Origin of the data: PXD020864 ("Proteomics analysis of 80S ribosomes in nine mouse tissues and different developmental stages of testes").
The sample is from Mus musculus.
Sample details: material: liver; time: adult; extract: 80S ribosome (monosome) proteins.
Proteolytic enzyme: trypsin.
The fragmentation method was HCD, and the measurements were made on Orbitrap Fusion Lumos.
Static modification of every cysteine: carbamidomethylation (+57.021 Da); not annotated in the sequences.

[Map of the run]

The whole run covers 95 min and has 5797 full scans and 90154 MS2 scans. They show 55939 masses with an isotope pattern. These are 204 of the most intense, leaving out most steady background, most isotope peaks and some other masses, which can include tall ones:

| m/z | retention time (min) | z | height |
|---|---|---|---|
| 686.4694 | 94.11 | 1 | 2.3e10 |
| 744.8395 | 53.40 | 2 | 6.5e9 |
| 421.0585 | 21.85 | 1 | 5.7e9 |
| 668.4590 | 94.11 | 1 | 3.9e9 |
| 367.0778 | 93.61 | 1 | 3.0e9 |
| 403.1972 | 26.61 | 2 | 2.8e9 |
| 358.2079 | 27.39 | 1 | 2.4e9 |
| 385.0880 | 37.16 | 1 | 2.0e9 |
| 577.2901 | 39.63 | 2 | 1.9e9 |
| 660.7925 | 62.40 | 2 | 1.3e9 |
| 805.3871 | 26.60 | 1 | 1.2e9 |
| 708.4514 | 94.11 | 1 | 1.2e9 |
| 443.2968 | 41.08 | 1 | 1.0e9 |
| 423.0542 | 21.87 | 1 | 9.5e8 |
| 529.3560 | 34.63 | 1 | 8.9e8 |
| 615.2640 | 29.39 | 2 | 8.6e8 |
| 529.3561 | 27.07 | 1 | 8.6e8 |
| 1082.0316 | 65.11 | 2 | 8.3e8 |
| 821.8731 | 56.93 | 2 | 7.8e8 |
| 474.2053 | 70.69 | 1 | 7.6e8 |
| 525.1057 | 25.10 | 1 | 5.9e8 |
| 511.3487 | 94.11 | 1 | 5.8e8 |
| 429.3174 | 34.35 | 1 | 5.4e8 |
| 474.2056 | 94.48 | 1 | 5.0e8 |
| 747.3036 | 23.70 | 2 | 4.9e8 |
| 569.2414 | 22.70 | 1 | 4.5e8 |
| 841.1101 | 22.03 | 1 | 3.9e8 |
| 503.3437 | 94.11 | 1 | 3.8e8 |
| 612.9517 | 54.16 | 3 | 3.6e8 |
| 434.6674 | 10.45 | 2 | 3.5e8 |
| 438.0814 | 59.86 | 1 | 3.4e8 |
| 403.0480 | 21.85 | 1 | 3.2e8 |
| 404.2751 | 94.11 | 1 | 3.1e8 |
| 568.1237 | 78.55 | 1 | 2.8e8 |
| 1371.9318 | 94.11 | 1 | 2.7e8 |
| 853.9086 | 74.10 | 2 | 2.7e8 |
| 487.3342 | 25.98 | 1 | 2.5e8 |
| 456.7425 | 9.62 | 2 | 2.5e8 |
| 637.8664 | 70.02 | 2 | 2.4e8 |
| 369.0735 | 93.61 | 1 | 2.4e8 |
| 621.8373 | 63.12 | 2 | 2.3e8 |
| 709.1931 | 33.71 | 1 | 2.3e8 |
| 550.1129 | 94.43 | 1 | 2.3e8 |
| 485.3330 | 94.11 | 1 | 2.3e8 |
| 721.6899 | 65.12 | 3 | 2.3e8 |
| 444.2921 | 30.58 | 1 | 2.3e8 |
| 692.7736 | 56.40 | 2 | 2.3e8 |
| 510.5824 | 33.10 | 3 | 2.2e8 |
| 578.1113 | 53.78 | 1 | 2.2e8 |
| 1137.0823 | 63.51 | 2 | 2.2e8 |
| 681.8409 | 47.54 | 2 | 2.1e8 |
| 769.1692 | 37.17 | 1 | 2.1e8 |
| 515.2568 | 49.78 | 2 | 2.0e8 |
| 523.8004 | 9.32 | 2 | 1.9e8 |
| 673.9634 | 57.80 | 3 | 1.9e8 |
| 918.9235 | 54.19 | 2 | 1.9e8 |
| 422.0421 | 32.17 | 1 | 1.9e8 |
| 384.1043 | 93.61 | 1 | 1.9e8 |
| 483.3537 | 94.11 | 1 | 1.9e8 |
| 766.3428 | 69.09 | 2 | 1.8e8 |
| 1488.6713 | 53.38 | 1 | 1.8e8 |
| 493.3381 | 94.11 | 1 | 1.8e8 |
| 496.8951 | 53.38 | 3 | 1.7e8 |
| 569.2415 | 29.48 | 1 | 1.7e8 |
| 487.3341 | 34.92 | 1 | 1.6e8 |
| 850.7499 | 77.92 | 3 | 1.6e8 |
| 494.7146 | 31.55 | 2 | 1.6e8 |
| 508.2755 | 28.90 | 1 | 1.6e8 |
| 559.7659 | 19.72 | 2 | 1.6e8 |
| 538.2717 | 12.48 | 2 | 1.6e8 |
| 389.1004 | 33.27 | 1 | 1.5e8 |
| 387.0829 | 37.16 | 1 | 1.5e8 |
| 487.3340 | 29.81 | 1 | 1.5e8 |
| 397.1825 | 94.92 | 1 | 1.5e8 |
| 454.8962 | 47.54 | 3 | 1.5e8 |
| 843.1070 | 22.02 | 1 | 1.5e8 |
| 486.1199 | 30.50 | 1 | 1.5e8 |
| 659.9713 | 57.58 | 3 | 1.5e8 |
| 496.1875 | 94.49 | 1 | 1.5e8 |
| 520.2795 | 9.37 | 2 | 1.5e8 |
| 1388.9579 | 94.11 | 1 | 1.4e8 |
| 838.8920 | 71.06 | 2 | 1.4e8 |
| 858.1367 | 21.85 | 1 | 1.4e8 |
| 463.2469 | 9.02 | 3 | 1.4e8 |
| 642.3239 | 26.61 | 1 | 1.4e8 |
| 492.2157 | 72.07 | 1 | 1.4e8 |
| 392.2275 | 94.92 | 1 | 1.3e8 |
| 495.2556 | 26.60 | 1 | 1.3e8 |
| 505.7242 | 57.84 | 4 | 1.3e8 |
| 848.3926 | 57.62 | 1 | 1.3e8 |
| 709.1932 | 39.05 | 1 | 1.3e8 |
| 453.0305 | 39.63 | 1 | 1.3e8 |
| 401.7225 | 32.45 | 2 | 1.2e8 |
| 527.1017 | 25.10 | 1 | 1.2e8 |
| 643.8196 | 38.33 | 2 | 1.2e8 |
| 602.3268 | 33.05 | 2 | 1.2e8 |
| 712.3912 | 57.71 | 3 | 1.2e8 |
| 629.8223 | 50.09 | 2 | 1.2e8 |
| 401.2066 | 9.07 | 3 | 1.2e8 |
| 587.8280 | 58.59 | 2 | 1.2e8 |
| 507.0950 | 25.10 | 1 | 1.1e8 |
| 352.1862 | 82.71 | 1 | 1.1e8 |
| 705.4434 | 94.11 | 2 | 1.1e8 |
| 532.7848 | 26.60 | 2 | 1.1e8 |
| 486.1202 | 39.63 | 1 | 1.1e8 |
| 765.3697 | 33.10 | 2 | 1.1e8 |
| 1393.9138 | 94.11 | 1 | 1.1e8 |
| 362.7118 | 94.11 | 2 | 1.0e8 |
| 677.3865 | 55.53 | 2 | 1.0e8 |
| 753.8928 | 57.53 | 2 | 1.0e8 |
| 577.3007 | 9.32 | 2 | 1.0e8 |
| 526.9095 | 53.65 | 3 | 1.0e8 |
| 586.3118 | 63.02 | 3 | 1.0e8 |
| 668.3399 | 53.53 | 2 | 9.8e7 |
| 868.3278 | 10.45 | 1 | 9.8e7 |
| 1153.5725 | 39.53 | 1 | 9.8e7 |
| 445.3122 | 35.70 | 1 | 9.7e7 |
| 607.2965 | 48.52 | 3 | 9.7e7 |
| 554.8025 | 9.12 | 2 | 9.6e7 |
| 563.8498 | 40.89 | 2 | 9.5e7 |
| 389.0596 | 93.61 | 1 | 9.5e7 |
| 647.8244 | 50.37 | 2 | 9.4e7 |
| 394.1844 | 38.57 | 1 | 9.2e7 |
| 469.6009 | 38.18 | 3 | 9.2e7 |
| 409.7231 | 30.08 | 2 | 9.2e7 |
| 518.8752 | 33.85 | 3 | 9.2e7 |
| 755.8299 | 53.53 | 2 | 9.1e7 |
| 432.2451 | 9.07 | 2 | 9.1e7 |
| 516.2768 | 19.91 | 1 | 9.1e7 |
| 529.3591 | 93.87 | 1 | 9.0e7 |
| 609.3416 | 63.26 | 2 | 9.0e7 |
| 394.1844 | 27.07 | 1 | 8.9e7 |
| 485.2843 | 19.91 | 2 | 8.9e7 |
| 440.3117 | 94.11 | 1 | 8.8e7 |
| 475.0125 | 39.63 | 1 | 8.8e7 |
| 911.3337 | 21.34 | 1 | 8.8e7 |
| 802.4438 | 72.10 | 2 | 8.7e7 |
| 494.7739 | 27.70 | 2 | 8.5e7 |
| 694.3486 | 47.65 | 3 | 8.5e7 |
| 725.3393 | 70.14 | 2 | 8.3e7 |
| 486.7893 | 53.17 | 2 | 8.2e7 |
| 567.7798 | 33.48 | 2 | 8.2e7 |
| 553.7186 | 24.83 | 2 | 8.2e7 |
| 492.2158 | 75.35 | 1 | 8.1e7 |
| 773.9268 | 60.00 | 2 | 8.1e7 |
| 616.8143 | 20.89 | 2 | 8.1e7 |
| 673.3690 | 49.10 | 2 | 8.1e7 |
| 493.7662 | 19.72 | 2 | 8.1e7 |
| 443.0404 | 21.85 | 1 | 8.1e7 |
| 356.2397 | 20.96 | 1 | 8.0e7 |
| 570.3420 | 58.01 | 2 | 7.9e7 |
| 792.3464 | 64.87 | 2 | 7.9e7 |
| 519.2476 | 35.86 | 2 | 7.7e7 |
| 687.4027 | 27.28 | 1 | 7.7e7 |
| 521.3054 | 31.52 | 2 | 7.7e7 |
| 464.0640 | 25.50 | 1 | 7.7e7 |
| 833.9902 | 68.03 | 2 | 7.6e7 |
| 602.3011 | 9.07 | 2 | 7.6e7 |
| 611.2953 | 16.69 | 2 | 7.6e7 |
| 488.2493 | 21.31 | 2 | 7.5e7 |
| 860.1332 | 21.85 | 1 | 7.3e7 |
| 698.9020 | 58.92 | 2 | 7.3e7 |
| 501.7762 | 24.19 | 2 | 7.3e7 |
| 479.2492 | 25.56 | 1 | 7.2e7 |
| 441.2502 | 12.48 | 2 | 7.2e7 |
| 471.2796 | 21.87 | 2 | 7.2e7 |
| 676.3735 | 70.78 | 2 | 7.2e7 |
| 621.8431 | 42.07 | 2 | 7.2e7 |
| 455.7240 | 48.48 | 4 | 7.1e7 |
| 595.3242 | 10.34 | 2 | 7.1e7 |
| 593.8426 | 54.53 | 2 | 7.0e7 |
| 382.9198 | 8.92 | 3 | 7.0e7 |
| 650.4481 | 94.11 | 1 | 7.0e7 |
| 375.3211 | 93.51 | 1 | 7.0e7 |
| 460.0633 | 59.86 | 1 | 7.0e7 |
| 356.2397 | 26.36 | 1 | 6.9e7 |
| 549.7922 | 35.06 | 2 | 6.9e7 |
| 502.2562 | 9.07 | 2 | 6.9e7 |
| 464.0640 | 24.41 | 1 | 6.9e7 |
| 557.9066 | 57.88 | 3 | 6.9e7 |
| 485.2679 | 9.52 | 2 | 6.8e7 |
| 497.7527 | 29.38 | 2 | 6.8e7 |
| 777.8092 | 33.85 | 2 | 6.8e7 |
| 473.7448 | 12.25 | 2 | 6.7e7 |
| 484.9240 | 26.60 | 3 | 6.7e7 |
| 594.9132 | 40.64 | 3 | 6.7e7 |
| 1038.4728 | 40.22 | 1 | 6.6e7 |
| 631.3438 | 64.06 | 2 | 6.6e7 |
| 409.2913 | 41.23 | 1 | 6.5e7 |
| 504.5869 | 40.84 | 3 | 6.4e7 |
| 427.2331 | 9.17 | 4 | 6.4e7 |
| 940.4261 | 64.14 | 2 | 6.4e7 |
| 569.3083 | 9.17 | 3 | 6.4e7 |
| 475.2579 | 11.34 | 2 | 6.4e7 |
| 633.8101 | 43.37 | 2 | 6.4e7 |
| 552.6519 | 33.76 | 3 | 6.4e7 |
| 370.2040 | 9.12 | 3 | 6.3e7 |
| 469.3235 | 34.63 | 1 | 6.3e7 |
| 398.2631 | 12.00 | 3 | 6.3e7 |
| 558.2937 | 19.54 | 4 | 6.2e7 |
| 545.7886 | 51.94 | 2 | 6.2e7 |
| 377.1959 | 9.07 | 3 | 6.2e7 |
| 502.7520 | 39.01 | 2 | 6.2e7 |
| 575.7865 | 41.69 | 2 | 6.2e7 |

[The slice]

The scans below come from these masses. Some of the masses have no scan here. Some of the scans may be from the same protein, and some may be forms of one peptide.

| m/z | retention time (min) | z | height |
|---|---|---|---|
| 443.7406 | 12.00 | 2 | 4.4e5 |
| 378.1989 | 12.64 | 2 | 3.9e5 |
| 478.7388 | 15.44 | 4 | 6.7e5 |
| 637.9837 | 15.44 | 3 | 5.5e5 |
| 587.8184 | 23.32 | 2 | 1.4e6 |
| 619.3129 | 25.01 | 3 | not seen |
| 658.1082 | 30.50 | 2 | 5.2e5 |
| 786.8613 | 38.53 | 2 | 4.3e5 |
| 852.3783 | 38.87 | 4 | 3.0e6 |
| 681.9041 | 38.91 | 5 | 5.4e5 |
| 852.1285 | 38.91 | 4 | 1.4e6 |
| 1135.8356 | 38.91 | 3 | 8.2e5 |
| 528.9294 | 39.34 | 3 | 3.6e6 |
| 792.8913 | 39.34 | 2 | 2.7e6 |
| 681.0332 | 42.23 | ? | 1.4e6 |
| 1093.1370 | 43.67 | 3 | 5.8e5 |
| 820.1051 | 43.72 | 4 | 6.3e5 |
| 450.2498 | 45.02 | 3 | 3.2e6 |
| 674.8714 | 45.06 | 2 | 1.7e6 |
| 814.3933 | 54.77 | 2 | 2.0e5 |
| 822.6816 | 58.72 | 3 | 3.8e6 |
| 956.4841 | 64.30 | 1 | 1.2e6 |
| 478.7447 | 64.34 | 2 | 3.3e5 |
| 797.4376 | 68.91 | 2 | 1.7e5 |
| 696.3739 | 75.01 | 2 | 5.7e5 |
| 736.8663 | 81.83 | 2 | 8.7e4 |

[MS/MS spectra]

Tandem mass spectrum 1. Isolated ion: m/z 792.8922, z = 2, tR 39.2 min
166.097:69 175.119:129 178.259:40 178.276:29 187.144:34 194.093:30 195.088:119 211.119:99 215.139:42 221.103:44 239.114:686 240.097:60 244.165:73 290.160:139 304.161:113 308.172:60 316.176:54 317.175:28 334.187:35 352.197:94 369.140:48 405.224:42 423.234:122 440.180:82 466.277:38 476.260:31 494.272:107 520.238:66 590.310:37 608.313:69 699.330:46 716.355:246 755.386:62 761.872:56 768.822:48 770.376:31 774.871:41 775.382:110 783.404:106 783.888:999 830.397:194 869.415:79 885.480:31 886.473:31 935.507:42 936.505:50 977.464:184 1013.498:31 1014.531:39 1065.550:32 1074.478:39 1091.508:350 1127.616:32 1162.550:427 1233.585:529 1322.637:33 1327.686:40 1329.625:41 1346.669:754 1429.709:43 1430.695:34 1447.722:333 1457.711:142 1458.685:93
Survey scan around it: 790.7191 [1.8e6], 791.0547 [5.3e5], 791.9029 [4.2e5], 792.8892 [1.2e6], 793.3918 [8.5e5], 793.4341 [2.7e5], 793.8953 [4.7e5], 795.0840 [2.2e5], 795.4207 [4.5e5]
Explained peaks: 175.119 y1, 187.144 internal TL-28, 211.119 a2, 215.139 internal TL, 221.103 b2-18, 239.114 b2, 304.161 y2, 334.187 b3-18, 352.197 b3, 405.224 b4-18, 423.234 b4, 466.277 a5, 476.260 b5-18, 494.272 b5, 520.238 y4, 590.310 b6-18, 608.313 b6, 699.330 y6-17, 716.355 y6, 755.386 b7, 783.888 parent-18^2, 830.397 y7, 869.415 b8, 977.464 y8, 1065.550 b10, 1074.478 y9-17, 1091.508 y9, 1162.550 y10, 1233.585 y11, 1329.625 y12-17, 1346.669 y12, 1429.709 y13-18, 1430.695 y13-17, 1447.722 y13
First choice: HTLAANFNPVSEER, probability 0.99
Protein: Cation-dependent mannose-6-phosphate receptor (M6pr, P24668)

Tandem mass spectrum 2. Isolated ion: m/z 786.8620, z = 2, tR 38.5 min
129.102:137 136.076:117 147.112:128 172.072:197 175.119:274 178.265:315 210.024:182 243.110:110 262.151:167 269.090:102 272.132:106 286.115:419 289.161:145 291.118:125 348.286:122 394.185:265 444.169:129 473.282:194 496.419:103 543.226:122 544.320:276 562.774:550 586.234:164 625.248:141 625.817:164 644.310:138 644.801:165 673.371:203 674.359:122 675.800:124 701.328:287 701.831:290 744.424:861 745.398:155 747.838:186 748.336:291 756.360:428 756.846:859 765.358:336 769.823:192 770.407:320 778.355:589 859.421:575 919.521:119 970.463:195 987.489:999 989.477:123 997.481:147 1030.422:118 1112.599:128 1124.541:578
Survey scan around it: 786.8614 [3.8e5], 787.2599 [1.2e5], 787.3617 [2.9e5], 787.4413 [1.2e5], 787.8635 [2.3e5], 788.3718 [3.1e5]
Explained peaks: 136.076 Imm-Y, 172.072 b1, 175.119 y1, 269.090 b2-17, 272.132 y2-17, 286.115 b2, 289.161 y2, 444.169 internal QDAE, 473.282 y4, 543.226 internal NYHQ, 544.320 y5, 562.774 y10^2, 586.234 b4, 644.310 y11^2, 673.371 y6, 701.328 y12^2, 701.831 y12^2 iso1, 778.355 parent-17^2, 859.421 y8, 970.463 y9-17, 987.489 y9, 1124.541 y10
First choice: (+43.01)-QNYHQDAEAAINR, probability 0.90
Protein: Ferritin heavy chain (Fth1, P09528)

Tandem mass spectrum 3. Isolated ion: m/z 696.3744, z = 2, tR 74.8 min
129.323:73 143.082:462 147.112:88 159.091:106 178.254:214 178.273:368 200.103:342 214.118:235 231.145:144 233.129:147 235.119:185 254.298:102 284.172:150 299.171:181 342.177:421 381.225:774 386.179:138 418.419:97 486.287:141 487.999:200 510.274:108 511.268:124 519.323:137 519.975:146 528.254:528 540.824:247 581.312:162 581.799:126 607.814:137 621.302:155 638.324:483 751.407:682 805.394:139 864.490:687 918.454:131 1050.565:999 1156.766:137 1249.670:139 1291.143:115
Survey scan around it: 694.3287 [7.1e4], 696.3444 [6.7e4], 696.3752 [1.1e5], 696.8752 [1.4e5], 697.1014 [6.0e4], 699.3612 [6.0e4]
Explained peaks: 143.082 b1, 147.112 y1, 159.091 Imm-W, 200.103 internal AQ, 214.118 b2, 235.119 internal PH, 284.172 y2, 342.177 b3, 381.225 y3, 386.179 internal AQW, 510.274 y4, 528.254 b4, 581.312 y9-17^2, 621.302 y5-17, 638.324 y5, 751.407 y6, 864.490 y7, 1050.565 y8, 1249.670 y10
First choice: (+43.01)-VAQWLIQEPHK, probability 0.90
Protein: Adenosine kinase (Adk, P55264)

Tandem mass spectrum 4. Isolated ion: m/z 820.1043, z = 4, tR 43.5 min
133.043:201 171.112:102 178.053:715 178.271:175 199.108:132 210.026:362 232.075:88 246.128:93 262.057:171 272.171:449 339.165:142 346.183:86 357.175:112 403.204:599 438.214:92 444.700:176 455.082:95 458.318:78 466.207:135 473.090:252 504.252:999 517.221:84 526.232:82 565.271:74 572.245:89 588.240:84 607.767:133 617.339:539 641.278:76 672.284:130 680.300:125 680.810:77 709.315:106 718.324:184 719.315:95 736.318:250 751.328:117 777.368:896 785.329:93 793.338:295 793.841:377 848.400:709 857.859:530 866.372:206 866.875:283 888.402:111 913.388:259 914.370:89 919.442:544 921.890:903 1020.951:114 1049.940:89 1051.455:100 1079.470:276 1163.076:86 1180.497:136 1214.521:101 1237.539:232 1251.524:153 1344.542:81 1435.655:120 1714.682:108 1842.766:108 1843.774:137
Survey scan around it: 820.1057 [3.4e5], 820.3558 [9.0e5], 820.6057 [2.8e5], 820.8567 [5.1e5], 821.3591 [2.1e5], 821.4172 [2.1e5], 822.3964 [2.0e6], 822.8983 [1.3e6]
Explained peaks: 133.043 Imm-C(cam), 171.112 internal PT-28, 199.108 internal PT, 232.075 internal CA, 346.183 y3, 357.175 internal PTGT, 403.204 y4, 444.700 b9^2, 466.207 b5, 504.252 y5, 517.221 b10-18^2, 526.232 b10^2, 565.271 b6, 572.245 b15^3, 588.240 internal PTGTCA, 607.767 b11^2, 617.339 y6, 672.284 b12^2, 680.300 b7, 709.315 y14-18^2, 718.324 y14^2, 736.318 b13^2, 751.328 b8, 777.368 y7, 793.338 b14^2, 793.841 b14^2 iso1, 848.400 y8, 857.859 b15^2, 888.402 b9, 919.442 y9, 921.890 b16^2, 1020.951 b18^2, 1051.455 b10, 1079.470 y10, 1214.521 b11, 1237.539 y12, 1435.655 y14, 1842.766 b16, 1843.774 b16 iso1
First choice: AADAHVDAHYYEQNEQPTGTCAACITGGNR, probability 0.99
Protein: Adenosine kinase (Adk, P55264)

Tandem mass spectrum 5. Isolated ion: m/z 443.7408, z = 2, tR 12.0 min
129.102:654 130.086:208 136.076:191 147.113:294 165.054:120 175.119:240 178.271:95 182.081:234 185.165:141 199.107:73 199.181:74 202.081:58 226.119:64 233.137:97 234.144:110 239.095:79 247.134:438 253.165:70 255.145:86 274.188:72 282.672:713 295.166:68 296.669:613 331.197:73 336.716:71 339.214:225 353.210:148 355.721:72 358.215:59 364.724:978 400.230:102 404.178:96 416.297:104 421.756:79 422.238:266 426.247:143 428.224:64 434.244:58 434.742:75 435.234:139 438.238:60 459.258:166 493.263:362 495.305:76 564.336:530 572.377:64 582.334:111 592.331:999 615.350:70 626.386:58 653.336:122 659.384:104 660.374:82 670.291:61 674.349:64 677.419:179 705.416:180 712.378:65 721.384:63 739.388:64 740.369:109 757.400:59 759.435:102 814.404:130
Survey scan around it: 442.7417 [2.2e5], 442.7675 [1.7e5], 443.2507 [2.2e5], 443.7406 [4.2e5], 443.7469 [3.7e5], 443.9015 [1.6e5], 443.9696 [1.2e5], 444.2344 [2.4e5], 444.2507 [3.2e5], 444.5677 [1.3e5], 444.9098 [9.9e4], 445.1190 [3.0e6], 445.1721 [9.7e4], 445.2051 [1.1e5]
Explained peaks: 129.102 y1-18, 130.086 y1-17, 147.113 y1, 226.119 internal PAG, 234.144 y2, 355.721 y7-18^2, 364.724 y7^2, 400.230 a3, 428.224 b3, 459.258 y5, 653.336 b6, 712.378 a7, 740.369 b7
First choice: (+43.01)-DLRPAGSK, probability 0.80
Protein: Very-long-chain enoyl-CoA reductase (Tecr, Q9CY27), if the peptide is right

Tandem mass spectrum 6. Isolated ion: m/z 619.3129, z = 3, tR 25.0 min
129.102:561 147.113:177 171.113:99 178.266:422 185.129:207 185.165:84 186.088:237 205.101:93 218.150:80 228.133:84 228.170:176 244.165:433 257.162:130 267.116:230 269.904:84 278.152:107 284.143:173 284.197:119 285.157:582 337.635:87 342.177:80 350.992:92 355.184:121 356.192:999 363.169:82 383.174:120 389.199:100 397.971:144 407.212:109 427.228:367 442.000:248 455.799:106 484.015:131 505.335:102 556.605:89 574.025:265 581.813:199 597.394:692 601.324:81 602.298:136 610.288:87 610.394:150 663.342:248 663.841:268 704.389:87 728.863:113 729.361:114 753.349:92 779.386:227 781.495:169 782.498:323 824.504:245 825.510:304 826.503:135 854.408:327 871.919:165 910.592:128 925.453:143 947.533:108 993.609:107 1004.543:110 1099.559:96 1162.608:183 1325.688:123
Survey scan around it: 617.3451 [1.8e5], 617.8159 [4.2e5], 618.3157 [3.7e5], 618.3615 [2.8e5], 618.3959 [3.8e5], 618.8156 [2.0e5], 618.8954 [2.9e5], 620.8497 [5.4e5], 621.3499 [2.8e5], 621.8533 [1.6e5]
Explained peaks: 129.102 y1-18, 147.113 y1, 171.113 b2, 218.150 y2, 581.813 y12^2, 663.342 y13^2, 663.841 y13^2 iso1, 704.389 y6, 728.863 y14^2, 729.361 y14^2 iso1, 779.386 y15^2, 871.919 y17^2, 947.533 y9, 1004.543 y10, 1162.608 y12, 1325.688 y13
First choice: IGQTMYGTGSGVTKQEAK, probability 0.99
Protein: Interferon-induced, double-stranded RNA-activated protein kinase (Eif2ak2, Q03963)

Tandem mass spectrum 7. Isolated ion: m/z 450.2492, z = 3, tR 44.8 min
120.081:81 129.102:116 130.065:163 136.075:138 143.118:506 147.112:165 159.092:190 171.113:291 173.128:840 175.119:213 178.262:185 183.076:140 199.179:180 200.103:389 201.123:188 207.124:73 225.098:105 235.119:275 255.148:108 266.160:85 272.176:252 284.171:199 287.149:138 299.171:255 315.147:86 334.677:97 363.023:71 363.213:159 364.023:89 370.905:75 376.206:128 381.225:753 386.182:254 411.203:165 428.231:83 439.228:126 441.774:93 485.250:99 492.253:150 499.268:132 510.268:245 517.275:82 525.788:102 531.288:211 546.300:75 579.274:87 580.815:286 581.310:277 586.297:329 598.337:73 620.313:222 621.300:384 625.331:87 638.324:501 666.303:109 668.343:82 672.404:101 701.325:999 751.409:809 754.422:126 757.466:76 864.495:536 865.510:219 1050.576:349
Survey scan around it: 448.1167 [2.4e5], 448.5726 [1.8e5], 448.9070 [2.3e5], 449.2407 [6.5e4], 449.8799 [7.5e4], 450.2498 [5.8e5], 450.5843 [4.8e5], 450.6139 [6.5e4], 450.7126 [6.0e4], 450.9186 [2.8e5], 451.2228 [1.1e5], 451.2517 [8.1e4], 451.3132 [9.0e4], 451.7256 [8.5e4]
Against scan 3, this peptide measures about 43.01 Da lighter. Shared peaks include scan 3's y1, y2, y3, y4, y5, y6, y7 and y8. Shifted by that mass: that scan's b2 to 171.113, b3 to 299.171, b4 to 485.250.
Explained peaks: 129.102 y1-18, 143.118 a2, 147.112 y1, 159.092 Imm-W, 171.113 b2, 200.103 internal AQ, 207.124 internal PH-28, 235.119 internal PH, 266.160 y2-18, 284.171 y2, 287.149 internal QW-28, 299.171 b3, 315.147 internal QW, 363.213 y3-18, 376.206 y6^2, 381.225 y3, 386.182 internal AQW, 428.231 internal QWL, 485.250 b4, 492.253 y4-18, 499.268 internal AQWL, 510.268 y4, 517.275 y8-17^2, 525.788 y8^2, 580.815 y9-18^2, 581.310 b5-17, 598.337 b5, 620.313 y5-18, 621.300 y5-17, 625.331 y10^2, 638.324 y5, 751.409 y6, 864.495 y7, 1050.576 y8
First choice: VAQWLIQEPHK, probability 0.99
Protein: Adenosine kinase (Adk, P55264)

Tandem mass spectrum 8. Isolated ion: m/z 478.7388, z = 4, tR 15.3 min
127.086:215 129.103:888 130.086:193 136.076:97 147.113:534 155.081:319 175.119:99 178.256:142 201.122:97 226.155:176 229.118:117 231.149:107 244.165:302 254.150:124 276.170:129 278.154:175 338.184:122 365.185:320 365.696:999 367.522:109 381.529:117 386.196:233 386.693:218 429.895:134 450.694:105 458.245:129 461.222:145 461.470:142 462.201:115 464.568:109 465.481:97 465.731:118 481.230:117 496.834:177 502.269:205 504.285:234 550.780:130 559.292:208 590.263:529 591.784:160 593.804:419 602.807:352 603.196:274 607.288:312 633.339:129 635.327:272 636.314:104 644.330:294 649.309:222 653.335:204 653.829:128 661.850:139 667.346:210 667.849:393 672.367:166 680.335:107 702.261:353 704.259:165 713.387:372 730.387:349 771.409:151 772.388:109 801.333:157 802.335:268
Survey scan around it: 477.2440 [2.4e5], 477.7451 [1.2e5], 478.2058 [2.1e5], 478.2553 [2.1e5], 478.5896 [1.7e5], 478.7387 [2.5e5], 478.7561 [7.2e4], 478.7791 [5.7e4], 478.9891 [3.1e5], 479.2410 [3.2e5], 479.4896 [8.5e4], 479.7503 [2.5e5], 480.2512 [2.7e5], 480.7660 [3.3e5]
Explained peaks: 129.103 y1-18, 130.086 y1-17, 136.076 Imm-Y, 147.113 y1, 276.170 b2, 278.154 y2, 365.185 y3, 458.245 b7-17^2, 461.222 y4-18, 462.201 y4-17, 502.269 b8^2, 504.285 internal FKVE, 550.780 b10-17^2, 559.292 b10^2, 590.263 y5-17, 593.804 b11-18^2, 602.807 b11^2, 607.288 y5, 644.330 b12-18^2, 653.335 b12^2
First choice: KFKVEYHAGGSTQNSMK, probability 0.99
Protein: Adenosine kinase (Adk, P55264)

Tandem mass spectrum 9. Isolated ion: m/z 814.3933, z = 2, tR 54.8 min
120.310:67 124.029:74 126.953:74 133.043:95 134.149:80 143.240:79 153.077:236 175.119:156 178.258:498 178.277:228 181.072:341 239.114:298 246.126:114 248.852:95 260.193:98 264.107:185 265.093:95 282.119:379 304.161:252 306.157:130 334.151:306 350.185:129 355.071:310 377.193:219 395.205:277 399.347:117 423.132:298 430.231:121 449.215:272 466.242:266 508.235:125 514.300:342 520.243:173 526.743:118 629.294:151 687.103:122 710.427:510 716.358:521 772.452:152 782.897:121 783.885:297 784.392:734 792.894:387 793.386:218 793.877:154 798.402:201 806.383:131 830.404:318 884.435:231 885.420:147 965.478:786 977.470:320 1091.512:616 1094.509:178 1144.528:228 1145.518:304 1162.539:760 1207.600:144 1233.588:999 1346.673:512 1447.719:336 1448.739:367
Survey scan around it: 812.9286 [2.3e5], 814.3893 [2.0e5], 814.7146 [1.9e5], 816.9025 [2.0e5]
Against scan 1, this peptide measures about 43.00 Da heavier. Recurring here: that scan's y2, y6, y7, y8, y9, y11, y12 and y13. Shifted by that mass: scan 1's b2 to 282.119, b3 to 395.205, b4 to 466.242.
Explained peaks: 153.077 a1, 175.119 y1, 181.072 b1, 264.107 b2-18, 282.119 b2, 304.161 y2, 377.193 b3-18, 395.205 b3, 466.242 b4, 716.358 y6, 830.404 y7, 977.470 y8, 1091.512 y9, 1145.518 y10-17, 1233.588 y11, 1346.673 y12, 1447.719 y13
First choice: (+43.01)-HTLAANFNPVSEER, probability 0.85
Protein: Cation-dependent mannose-6-phosphate receptor (M6pr, P24668)

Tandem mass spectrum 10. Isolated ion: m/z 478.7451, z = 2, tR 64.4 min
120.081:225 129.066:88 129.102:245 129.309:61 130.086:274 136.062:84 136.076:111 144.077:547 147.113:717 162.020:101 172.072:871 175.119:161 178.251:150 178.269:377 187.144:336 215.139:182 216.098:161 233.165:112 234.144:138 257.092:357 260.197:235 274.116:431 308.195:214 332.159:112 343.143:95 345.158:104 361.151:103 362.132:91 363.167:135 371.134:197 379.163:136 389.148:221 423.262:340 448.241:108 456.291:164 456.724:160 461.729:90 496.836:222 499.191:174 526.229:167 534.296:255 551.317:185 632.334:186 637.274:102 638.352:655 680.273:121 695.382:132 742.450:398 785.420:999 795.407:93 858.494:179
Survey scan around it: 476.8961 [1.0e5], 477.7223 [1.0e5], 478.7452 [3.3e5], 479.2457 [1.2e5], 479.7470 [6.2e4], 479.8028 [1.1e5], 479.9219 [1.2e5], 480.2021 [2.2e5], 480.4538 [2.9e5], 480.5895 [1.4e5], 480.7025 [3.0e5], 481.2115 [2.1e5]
Explained peaks: 120.081 Imm-F, 129.102 y1-18, 130.086 y1-17, 144.077 a2, 147.113 y1, 172.072 b2, 234.144 y2, 389.148 b4-17, 534.296 y5-17, 551.317 y5, 638.352 y6, 785.420 y7
First choice: NGFSLGFSK, probability 0.98
Protein: Palmitoyltransferase ZDHHC2 (Zdhhc2, P59267)

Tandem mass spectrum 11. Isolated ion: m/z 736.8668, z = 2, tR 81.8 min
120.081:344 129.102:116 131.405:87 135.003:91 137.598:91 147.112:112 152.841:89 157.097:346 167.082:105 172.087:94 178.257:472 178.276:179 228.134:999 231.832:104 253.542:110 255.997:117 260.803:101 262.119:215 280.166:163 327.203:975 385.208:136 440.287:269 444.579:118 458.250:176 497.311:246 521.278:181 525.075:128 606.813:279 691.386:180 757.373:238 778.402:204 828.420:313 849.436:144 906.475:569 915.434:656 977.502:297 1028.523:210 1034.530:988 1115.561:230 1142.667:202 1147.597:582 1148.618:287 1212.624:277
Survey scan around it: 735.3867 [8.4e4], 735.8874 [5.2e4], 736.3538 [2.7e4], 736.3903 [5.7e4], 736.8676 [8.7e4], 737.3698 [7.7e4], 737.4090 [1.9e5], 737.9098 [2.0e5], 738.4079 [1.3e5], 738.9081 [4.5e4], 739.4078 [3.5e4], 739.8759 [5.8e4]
Explained peaks: 120.081 Imm-F, 385.208 internal PSLS, 458.250 y3, 606.813 y11^2, 757.373 y6, 828.420 y7, 915.434 y8, 1028.523 y9, 1115.561 y10, 1212.624 y11
First choice: (+42.01)-AFPSLSAGQNPWR, probability 0.99
Protein: Kynurenine formamidase (Afmid, Q8K4H1)

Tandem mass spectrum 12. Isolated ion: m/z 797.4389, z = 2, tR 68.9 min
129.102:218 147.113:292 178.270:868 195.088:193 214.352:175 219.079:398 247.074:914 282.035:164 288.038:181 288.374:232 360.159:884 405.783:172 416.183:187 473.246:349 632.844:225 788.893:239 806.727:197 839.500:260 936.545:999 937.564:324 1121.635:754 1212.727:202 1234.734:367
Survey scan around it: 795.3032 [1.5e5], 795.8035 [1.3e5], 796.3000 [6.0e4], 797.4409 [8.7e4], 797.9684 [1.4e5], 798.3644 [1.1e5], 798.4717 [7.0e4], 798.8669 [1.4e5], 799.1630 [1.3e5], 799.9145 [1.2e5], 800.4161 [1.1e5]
Explained peaks: 129.102 y1-18, 147.113 y1, 219.079 a2, 247.074 b2, 360.159 b3, 473.246 b4, 839.500 y7, 936.545 y8, 1121.635 y10, 1234.734 y11
First choice: DMLLANPHELSLLK, probability 0.90
Protein: Protein DDI1 homolog 2 (Ddi2, A2ADY9)

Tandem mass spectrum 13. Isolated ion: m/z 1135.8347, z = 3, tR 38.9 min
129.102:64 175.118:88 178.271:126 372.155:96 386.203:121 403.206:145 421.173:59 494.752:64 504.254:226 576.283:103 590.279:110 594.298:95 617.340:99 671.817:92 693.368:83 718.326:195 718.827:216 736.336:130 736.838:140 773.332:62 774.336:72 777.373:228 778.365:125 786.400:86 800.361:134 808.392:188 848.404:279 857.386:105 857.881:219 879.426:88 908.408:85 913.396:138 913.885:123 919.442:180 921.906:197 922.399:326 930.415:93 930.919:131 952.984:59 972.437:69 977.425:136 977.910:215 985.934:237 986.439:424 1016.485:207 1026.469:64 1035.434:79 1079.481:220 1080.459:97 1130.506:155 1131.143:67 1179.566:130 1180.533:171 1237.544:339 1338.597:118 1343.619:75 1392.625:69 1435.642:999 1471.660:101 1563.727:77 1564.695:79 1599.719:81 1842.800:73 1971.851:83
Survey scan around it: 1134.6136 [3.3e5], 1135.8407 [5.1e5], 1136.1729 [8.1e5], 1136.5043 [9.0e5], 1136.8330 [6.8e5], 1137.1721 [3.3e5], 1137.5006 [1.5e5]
Against scan 4, this peptide measures about 128.09 Da heavier. The peaks in common include scan 4's y6, y7, y8, y9, y10, y12, y14 and y14^2. Moved by the same mass: that scan's b5 to 594.298 (b6 here), b6 to 693.368 (b7 here), b7 to 808.392 (b8 here), b8 to 879.426 (b9 here), b9 to 1016.485 (b10 here).
Explained peaks: 175.118 y1, 386.203 b4, 403.206 y4, 421.173 internal YEQ, 504.254 y5, 576.283 b6-18, 590.279 b11^2, 594.298 b6, 617.340 y6, 671.817 b12^2, 693.368 b7, 718.326 y14^2, 718.827 y14^2 iso1, 736.336 b13^2, 736.838 b13^2 iso1, 777.373 y7, 800.361 b14^2, 808.392 b8, 848.404 y8, 857.386 b15^2, 879.426 b9, 913.396 b16-17^2, 919.442 y9, 921.906 b16^2, 922.399 b16^2 iso1, 977.425 b17-17^2, 985.934 b17^2, 986.439 b17^2 iso1, 1016.485 b10, 1079.481 y10, 1179.566 b11, 1180.533 y11, 1237.544 y12, 1338.597 y13, 1435.642 y14, 1471.660 b13, 1563.727 y15, 1599.719 b14, 1842.800 b16
First choice: KAADAHVDAHYYEQNEQPTGTCAACITGGNR, probability 0.99
Protein: Adenosine kinase (Adk, P55264)

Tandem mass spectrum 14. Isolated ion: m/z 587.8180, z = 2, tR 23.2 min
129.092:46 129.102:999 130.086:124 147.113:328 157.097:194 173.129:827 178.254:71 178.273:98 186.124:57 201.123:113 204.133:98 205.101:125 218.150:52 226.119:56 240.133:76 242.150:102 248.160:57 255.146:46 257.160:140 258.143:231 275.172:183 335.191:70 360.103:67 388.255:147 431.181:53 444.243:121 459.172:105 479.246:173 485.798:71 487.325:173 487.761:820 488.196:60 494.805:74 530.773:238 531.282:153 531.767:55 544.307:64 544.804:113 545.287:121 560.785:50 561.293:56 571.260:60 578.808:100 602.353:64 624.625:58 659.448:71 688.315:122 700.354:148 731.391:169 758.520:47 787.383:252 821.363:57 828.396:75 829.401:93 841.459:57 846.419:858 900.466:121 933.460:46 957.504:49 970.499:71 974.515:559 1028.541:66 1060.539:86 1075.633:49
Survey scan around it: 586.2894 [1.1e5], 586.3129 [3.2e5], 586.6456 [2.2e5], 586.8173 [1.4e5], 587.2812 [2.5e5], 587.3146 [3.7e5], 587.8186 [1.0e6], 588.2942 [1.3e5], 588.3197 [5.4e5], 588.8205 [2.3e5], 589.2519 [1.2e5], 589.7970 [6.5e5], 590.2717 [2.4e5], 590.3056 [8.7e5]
Explained peaks: 129.102 y1-18, 130.086 y1-17, 147.113 y1, 173.129 a2, 201.123 b2, 242.150 internal LQ, 257.160 y2-18, 258.143 y2-17, 275.172 y2, 360.103 internal DED, 388.255 y3, 444.243 b4, 459.172 internal DEDV, 479.246 y8-17^2, 487.325 y4, 487.761 y8^2, 488.196 internal KDED, 544.307 y9^2, 578.808 parent-18^2, 602.353 y5, 688.315 b6, 731.391 y6, 787.383 b7, 829.401 y7-17, 846.419 y7, 900.466 b8, 974.515 y8
First choice: SLKDEDVLQK, probability 0.99
Protein: Very-long-chain enoyl-CoA reductase (Tecr, Q9CY27)

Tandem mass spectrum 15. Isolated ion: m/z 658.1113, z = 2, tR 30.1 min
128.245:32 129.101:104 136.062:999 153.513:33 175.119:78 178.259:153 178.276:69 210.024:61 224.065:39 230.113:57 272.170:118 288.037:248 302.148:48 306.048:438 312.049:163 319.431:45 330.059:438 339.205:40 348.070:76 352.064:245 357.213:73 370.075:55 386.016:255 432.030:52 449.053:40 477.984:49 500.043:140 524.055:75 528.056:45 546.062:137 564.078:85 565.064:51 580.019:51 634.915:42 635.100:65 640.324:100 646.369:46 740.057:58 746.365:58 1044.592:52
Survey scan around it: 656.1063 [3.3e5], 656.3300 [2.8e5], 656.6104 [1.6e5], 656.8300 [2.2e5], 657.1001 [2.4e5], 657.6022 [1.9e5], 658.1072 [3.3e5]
Explained peaks: nothing assigned
First choice: unidentified

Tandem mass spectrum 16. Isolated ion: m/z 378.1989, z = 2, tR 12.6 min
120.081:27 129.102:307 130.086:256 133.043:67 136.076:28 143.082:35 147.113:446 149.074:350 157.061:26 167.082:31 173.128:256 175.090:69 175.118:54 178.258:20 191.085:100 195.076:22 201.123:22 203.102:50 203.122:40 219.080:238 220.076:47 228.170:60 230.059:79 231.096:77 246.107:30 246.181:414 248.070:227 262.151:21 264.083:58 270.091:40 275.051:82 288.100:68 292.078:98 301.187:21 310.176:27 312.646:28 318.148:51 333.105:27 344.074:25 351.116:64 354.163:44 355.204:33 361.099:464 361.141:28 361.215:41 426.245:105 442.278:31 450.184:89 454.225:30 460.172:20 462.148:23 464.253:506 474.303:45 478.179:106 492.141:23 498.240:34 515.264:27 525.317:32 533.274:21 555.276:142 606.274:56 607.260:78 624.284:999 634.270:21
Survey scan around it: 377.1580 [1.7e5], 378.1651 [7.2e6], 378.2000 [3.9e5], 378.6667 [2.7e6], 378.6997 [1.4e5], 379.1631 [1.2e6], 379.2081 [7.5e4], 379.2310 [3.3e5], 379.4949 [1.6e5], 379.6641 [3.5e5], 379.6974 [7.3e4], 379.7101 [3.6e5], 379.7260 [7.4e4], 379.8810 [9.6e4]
Explained peaks: 129.102 y1-18, 130.086 y1-17, 136.076 Imm-Y, 147.113 y1, 173.128 a2, 201.123 b2, 310.176 y2, 454.225 y4, 555.276 y5
First choice: SITGSYK, probability 0.95
Protein: Lysine--tRNA ligase (Kars1, Q99MN1)

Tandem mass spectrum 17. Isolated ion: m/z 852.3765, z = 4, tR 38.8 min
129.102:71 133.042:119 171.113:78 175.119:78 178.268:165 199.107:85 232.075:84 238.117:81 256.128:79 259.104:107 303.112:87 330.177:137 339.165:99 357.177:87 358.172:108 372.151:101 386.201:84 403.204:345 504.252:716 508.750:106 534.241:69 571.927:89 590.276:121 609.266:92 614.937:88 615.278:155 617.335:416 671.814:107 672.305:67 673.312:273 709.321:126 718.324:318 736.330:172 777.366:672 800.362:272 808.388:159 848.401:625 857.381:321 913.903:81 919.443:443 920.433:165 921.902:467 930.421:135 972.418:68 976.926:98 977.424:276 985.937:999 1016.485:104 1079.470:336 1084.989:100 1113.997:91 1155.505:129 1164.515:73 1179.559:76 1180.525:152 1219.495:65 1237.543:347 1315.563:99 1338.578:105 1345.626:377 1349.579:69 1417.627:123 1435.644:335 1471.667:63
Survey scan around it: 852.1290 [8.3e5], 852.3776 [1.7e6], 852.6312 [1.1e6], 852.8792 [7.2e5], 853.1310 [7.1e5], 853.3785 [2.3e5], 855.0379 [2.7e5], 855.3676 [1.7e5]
Explained peaks: 133.042 Imm-C(cam), 171.113 internal PT-28, 175.119 y1, 199.107 internal PT, 232.075 internal CA, 238.117 internal PTG-18, 256.128 internal PTG, 303.112 internal CAA, 357.177 internal PTGT, 372.151 internal EQN, 386.201 b4, 403.204 y4, 504.252 y5, 508.750 b10^2, 571.927 b15^3, 590.276 b11^2, 614.937 b16^3, 617.335 y6, 671.814 b12^2, 709.321 y14-18^2, 718.324 y14^2, 736.330 b13^2, 777.366 y7, 800.362 b14^2, 808.388 b8, 848.401 y8, 857.381 b15^2, 919.443 y9, 921.902 b16^2, 976.926 b17-18^2, 977.424 b17-17^2, 985.937 b17^2, 1016.485 b10, 1079.470 y10, 1084.989 b19^2, 1113.997 y20^2, 1155.505 b21-17^2, 1179.559 b11, 1180.525 y11, 1237.543 y12, 1338.578 y13, 1417.627 y14-18, 1435.644 y14, 1471.667 b13
First choice: KAADAHVDAHYYEQNEQPTGTCAACITGGNR selected as M+1, probability 0.85; alternatively KAADAHVDAHYYEQNEQ(+0.98)PTGTCAACITGGNR, probability 0.05
Protein: Adenosine kinase (Adk, P55264)

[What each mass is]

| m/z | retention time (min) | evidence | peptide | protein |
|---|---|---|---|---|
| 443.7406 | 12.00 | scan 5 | (+43.01)-DLRPAGSK (uncertain) | Tecr, if the peptide is right |
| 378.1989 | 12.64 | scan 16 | SITGSYK | Kars1 |
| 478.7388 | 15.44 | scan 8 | KFKVEYHAGGSTQNSMK | Adk |
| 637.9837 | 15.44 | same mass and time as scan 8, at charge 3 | KFKVEYHAGGSTQNSMK | Adk |
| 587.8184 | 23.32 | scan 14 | SLKDEDVLQK | Tecr |
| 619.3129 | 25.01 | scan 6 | IGQTMYGTGSGVTKQEAK | Eif2ak2 |
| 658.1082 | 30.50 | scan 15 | not assigned | - |
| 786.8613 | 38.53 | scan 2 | (+43.01)-QNYHQDAEAAINR | Fth1 |
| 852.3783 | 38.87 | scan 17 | KAADAHVDAHYYEQNEQPTGTCAACITGGNR selected as M+1 | Adk |
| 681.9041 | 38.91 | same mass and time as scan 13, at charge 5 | KAADAHVDAHYYEQNEQPTGTCAACITGGNR | Adk |
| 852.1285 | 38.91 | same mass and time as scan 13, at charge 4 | KAADAHVDAHYYEQNEQPTGTCAACITGGNR | Adk |
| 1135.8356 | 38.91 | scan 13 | KAADAHVDAHYYEQNEQPTGTCAACITGGNR | Adk |
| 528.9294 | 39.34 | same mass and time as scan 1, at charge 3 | HTLAANFNPVSEER | M6pr |
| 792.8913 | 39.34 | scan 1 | HTLAANFNPVSEER | M6pr |
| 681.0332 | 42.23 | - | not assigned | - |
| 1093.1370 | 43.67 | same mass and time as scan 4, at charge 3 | AADAHVDAHYYEQNEQPTGTCAACITGGNR | Adk |
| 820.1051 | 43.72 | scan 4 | AADAHVDAHYYEQNEQPTGTCAACITGGNR | Adk |
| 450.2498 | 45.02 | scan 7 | VAQWLIQEPHK | Adk |
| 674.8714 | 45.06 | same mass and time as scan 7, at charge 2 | VAQWLIQEPHK | Adk |
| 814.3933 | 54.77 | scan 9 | (+43.01)-HTLAANFNPVSEER | M6pr |
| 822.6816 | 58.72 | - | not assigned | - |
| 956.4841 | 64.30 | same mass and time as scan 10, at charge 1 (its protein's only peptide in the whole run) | NGFSLGFSK | Zdhhc2 (rests on one peptide) |
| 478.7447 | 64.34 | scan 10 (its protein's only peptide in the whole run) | NGFSLGFSK | Zdhhc2 (rests on one peptide) |
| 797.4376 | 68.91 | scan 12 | DMLLANPHELSLLK | Ddi2 |
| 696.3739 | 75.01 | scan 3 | (+43.01)-VAQWLIQEPHK | Adk |
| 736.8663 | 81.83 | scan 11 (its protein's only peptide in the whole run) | (+42.01)-AFPSLSAGQNPWR | Afmid (rests on one peptide) |

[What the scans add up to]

- Scans 3, 4, 7, 8, 13 and 17: 4 peptides of Adenosine kinase (Adk, P55264). These scans cover residues 71-98 and 118-148 of its 361 residues.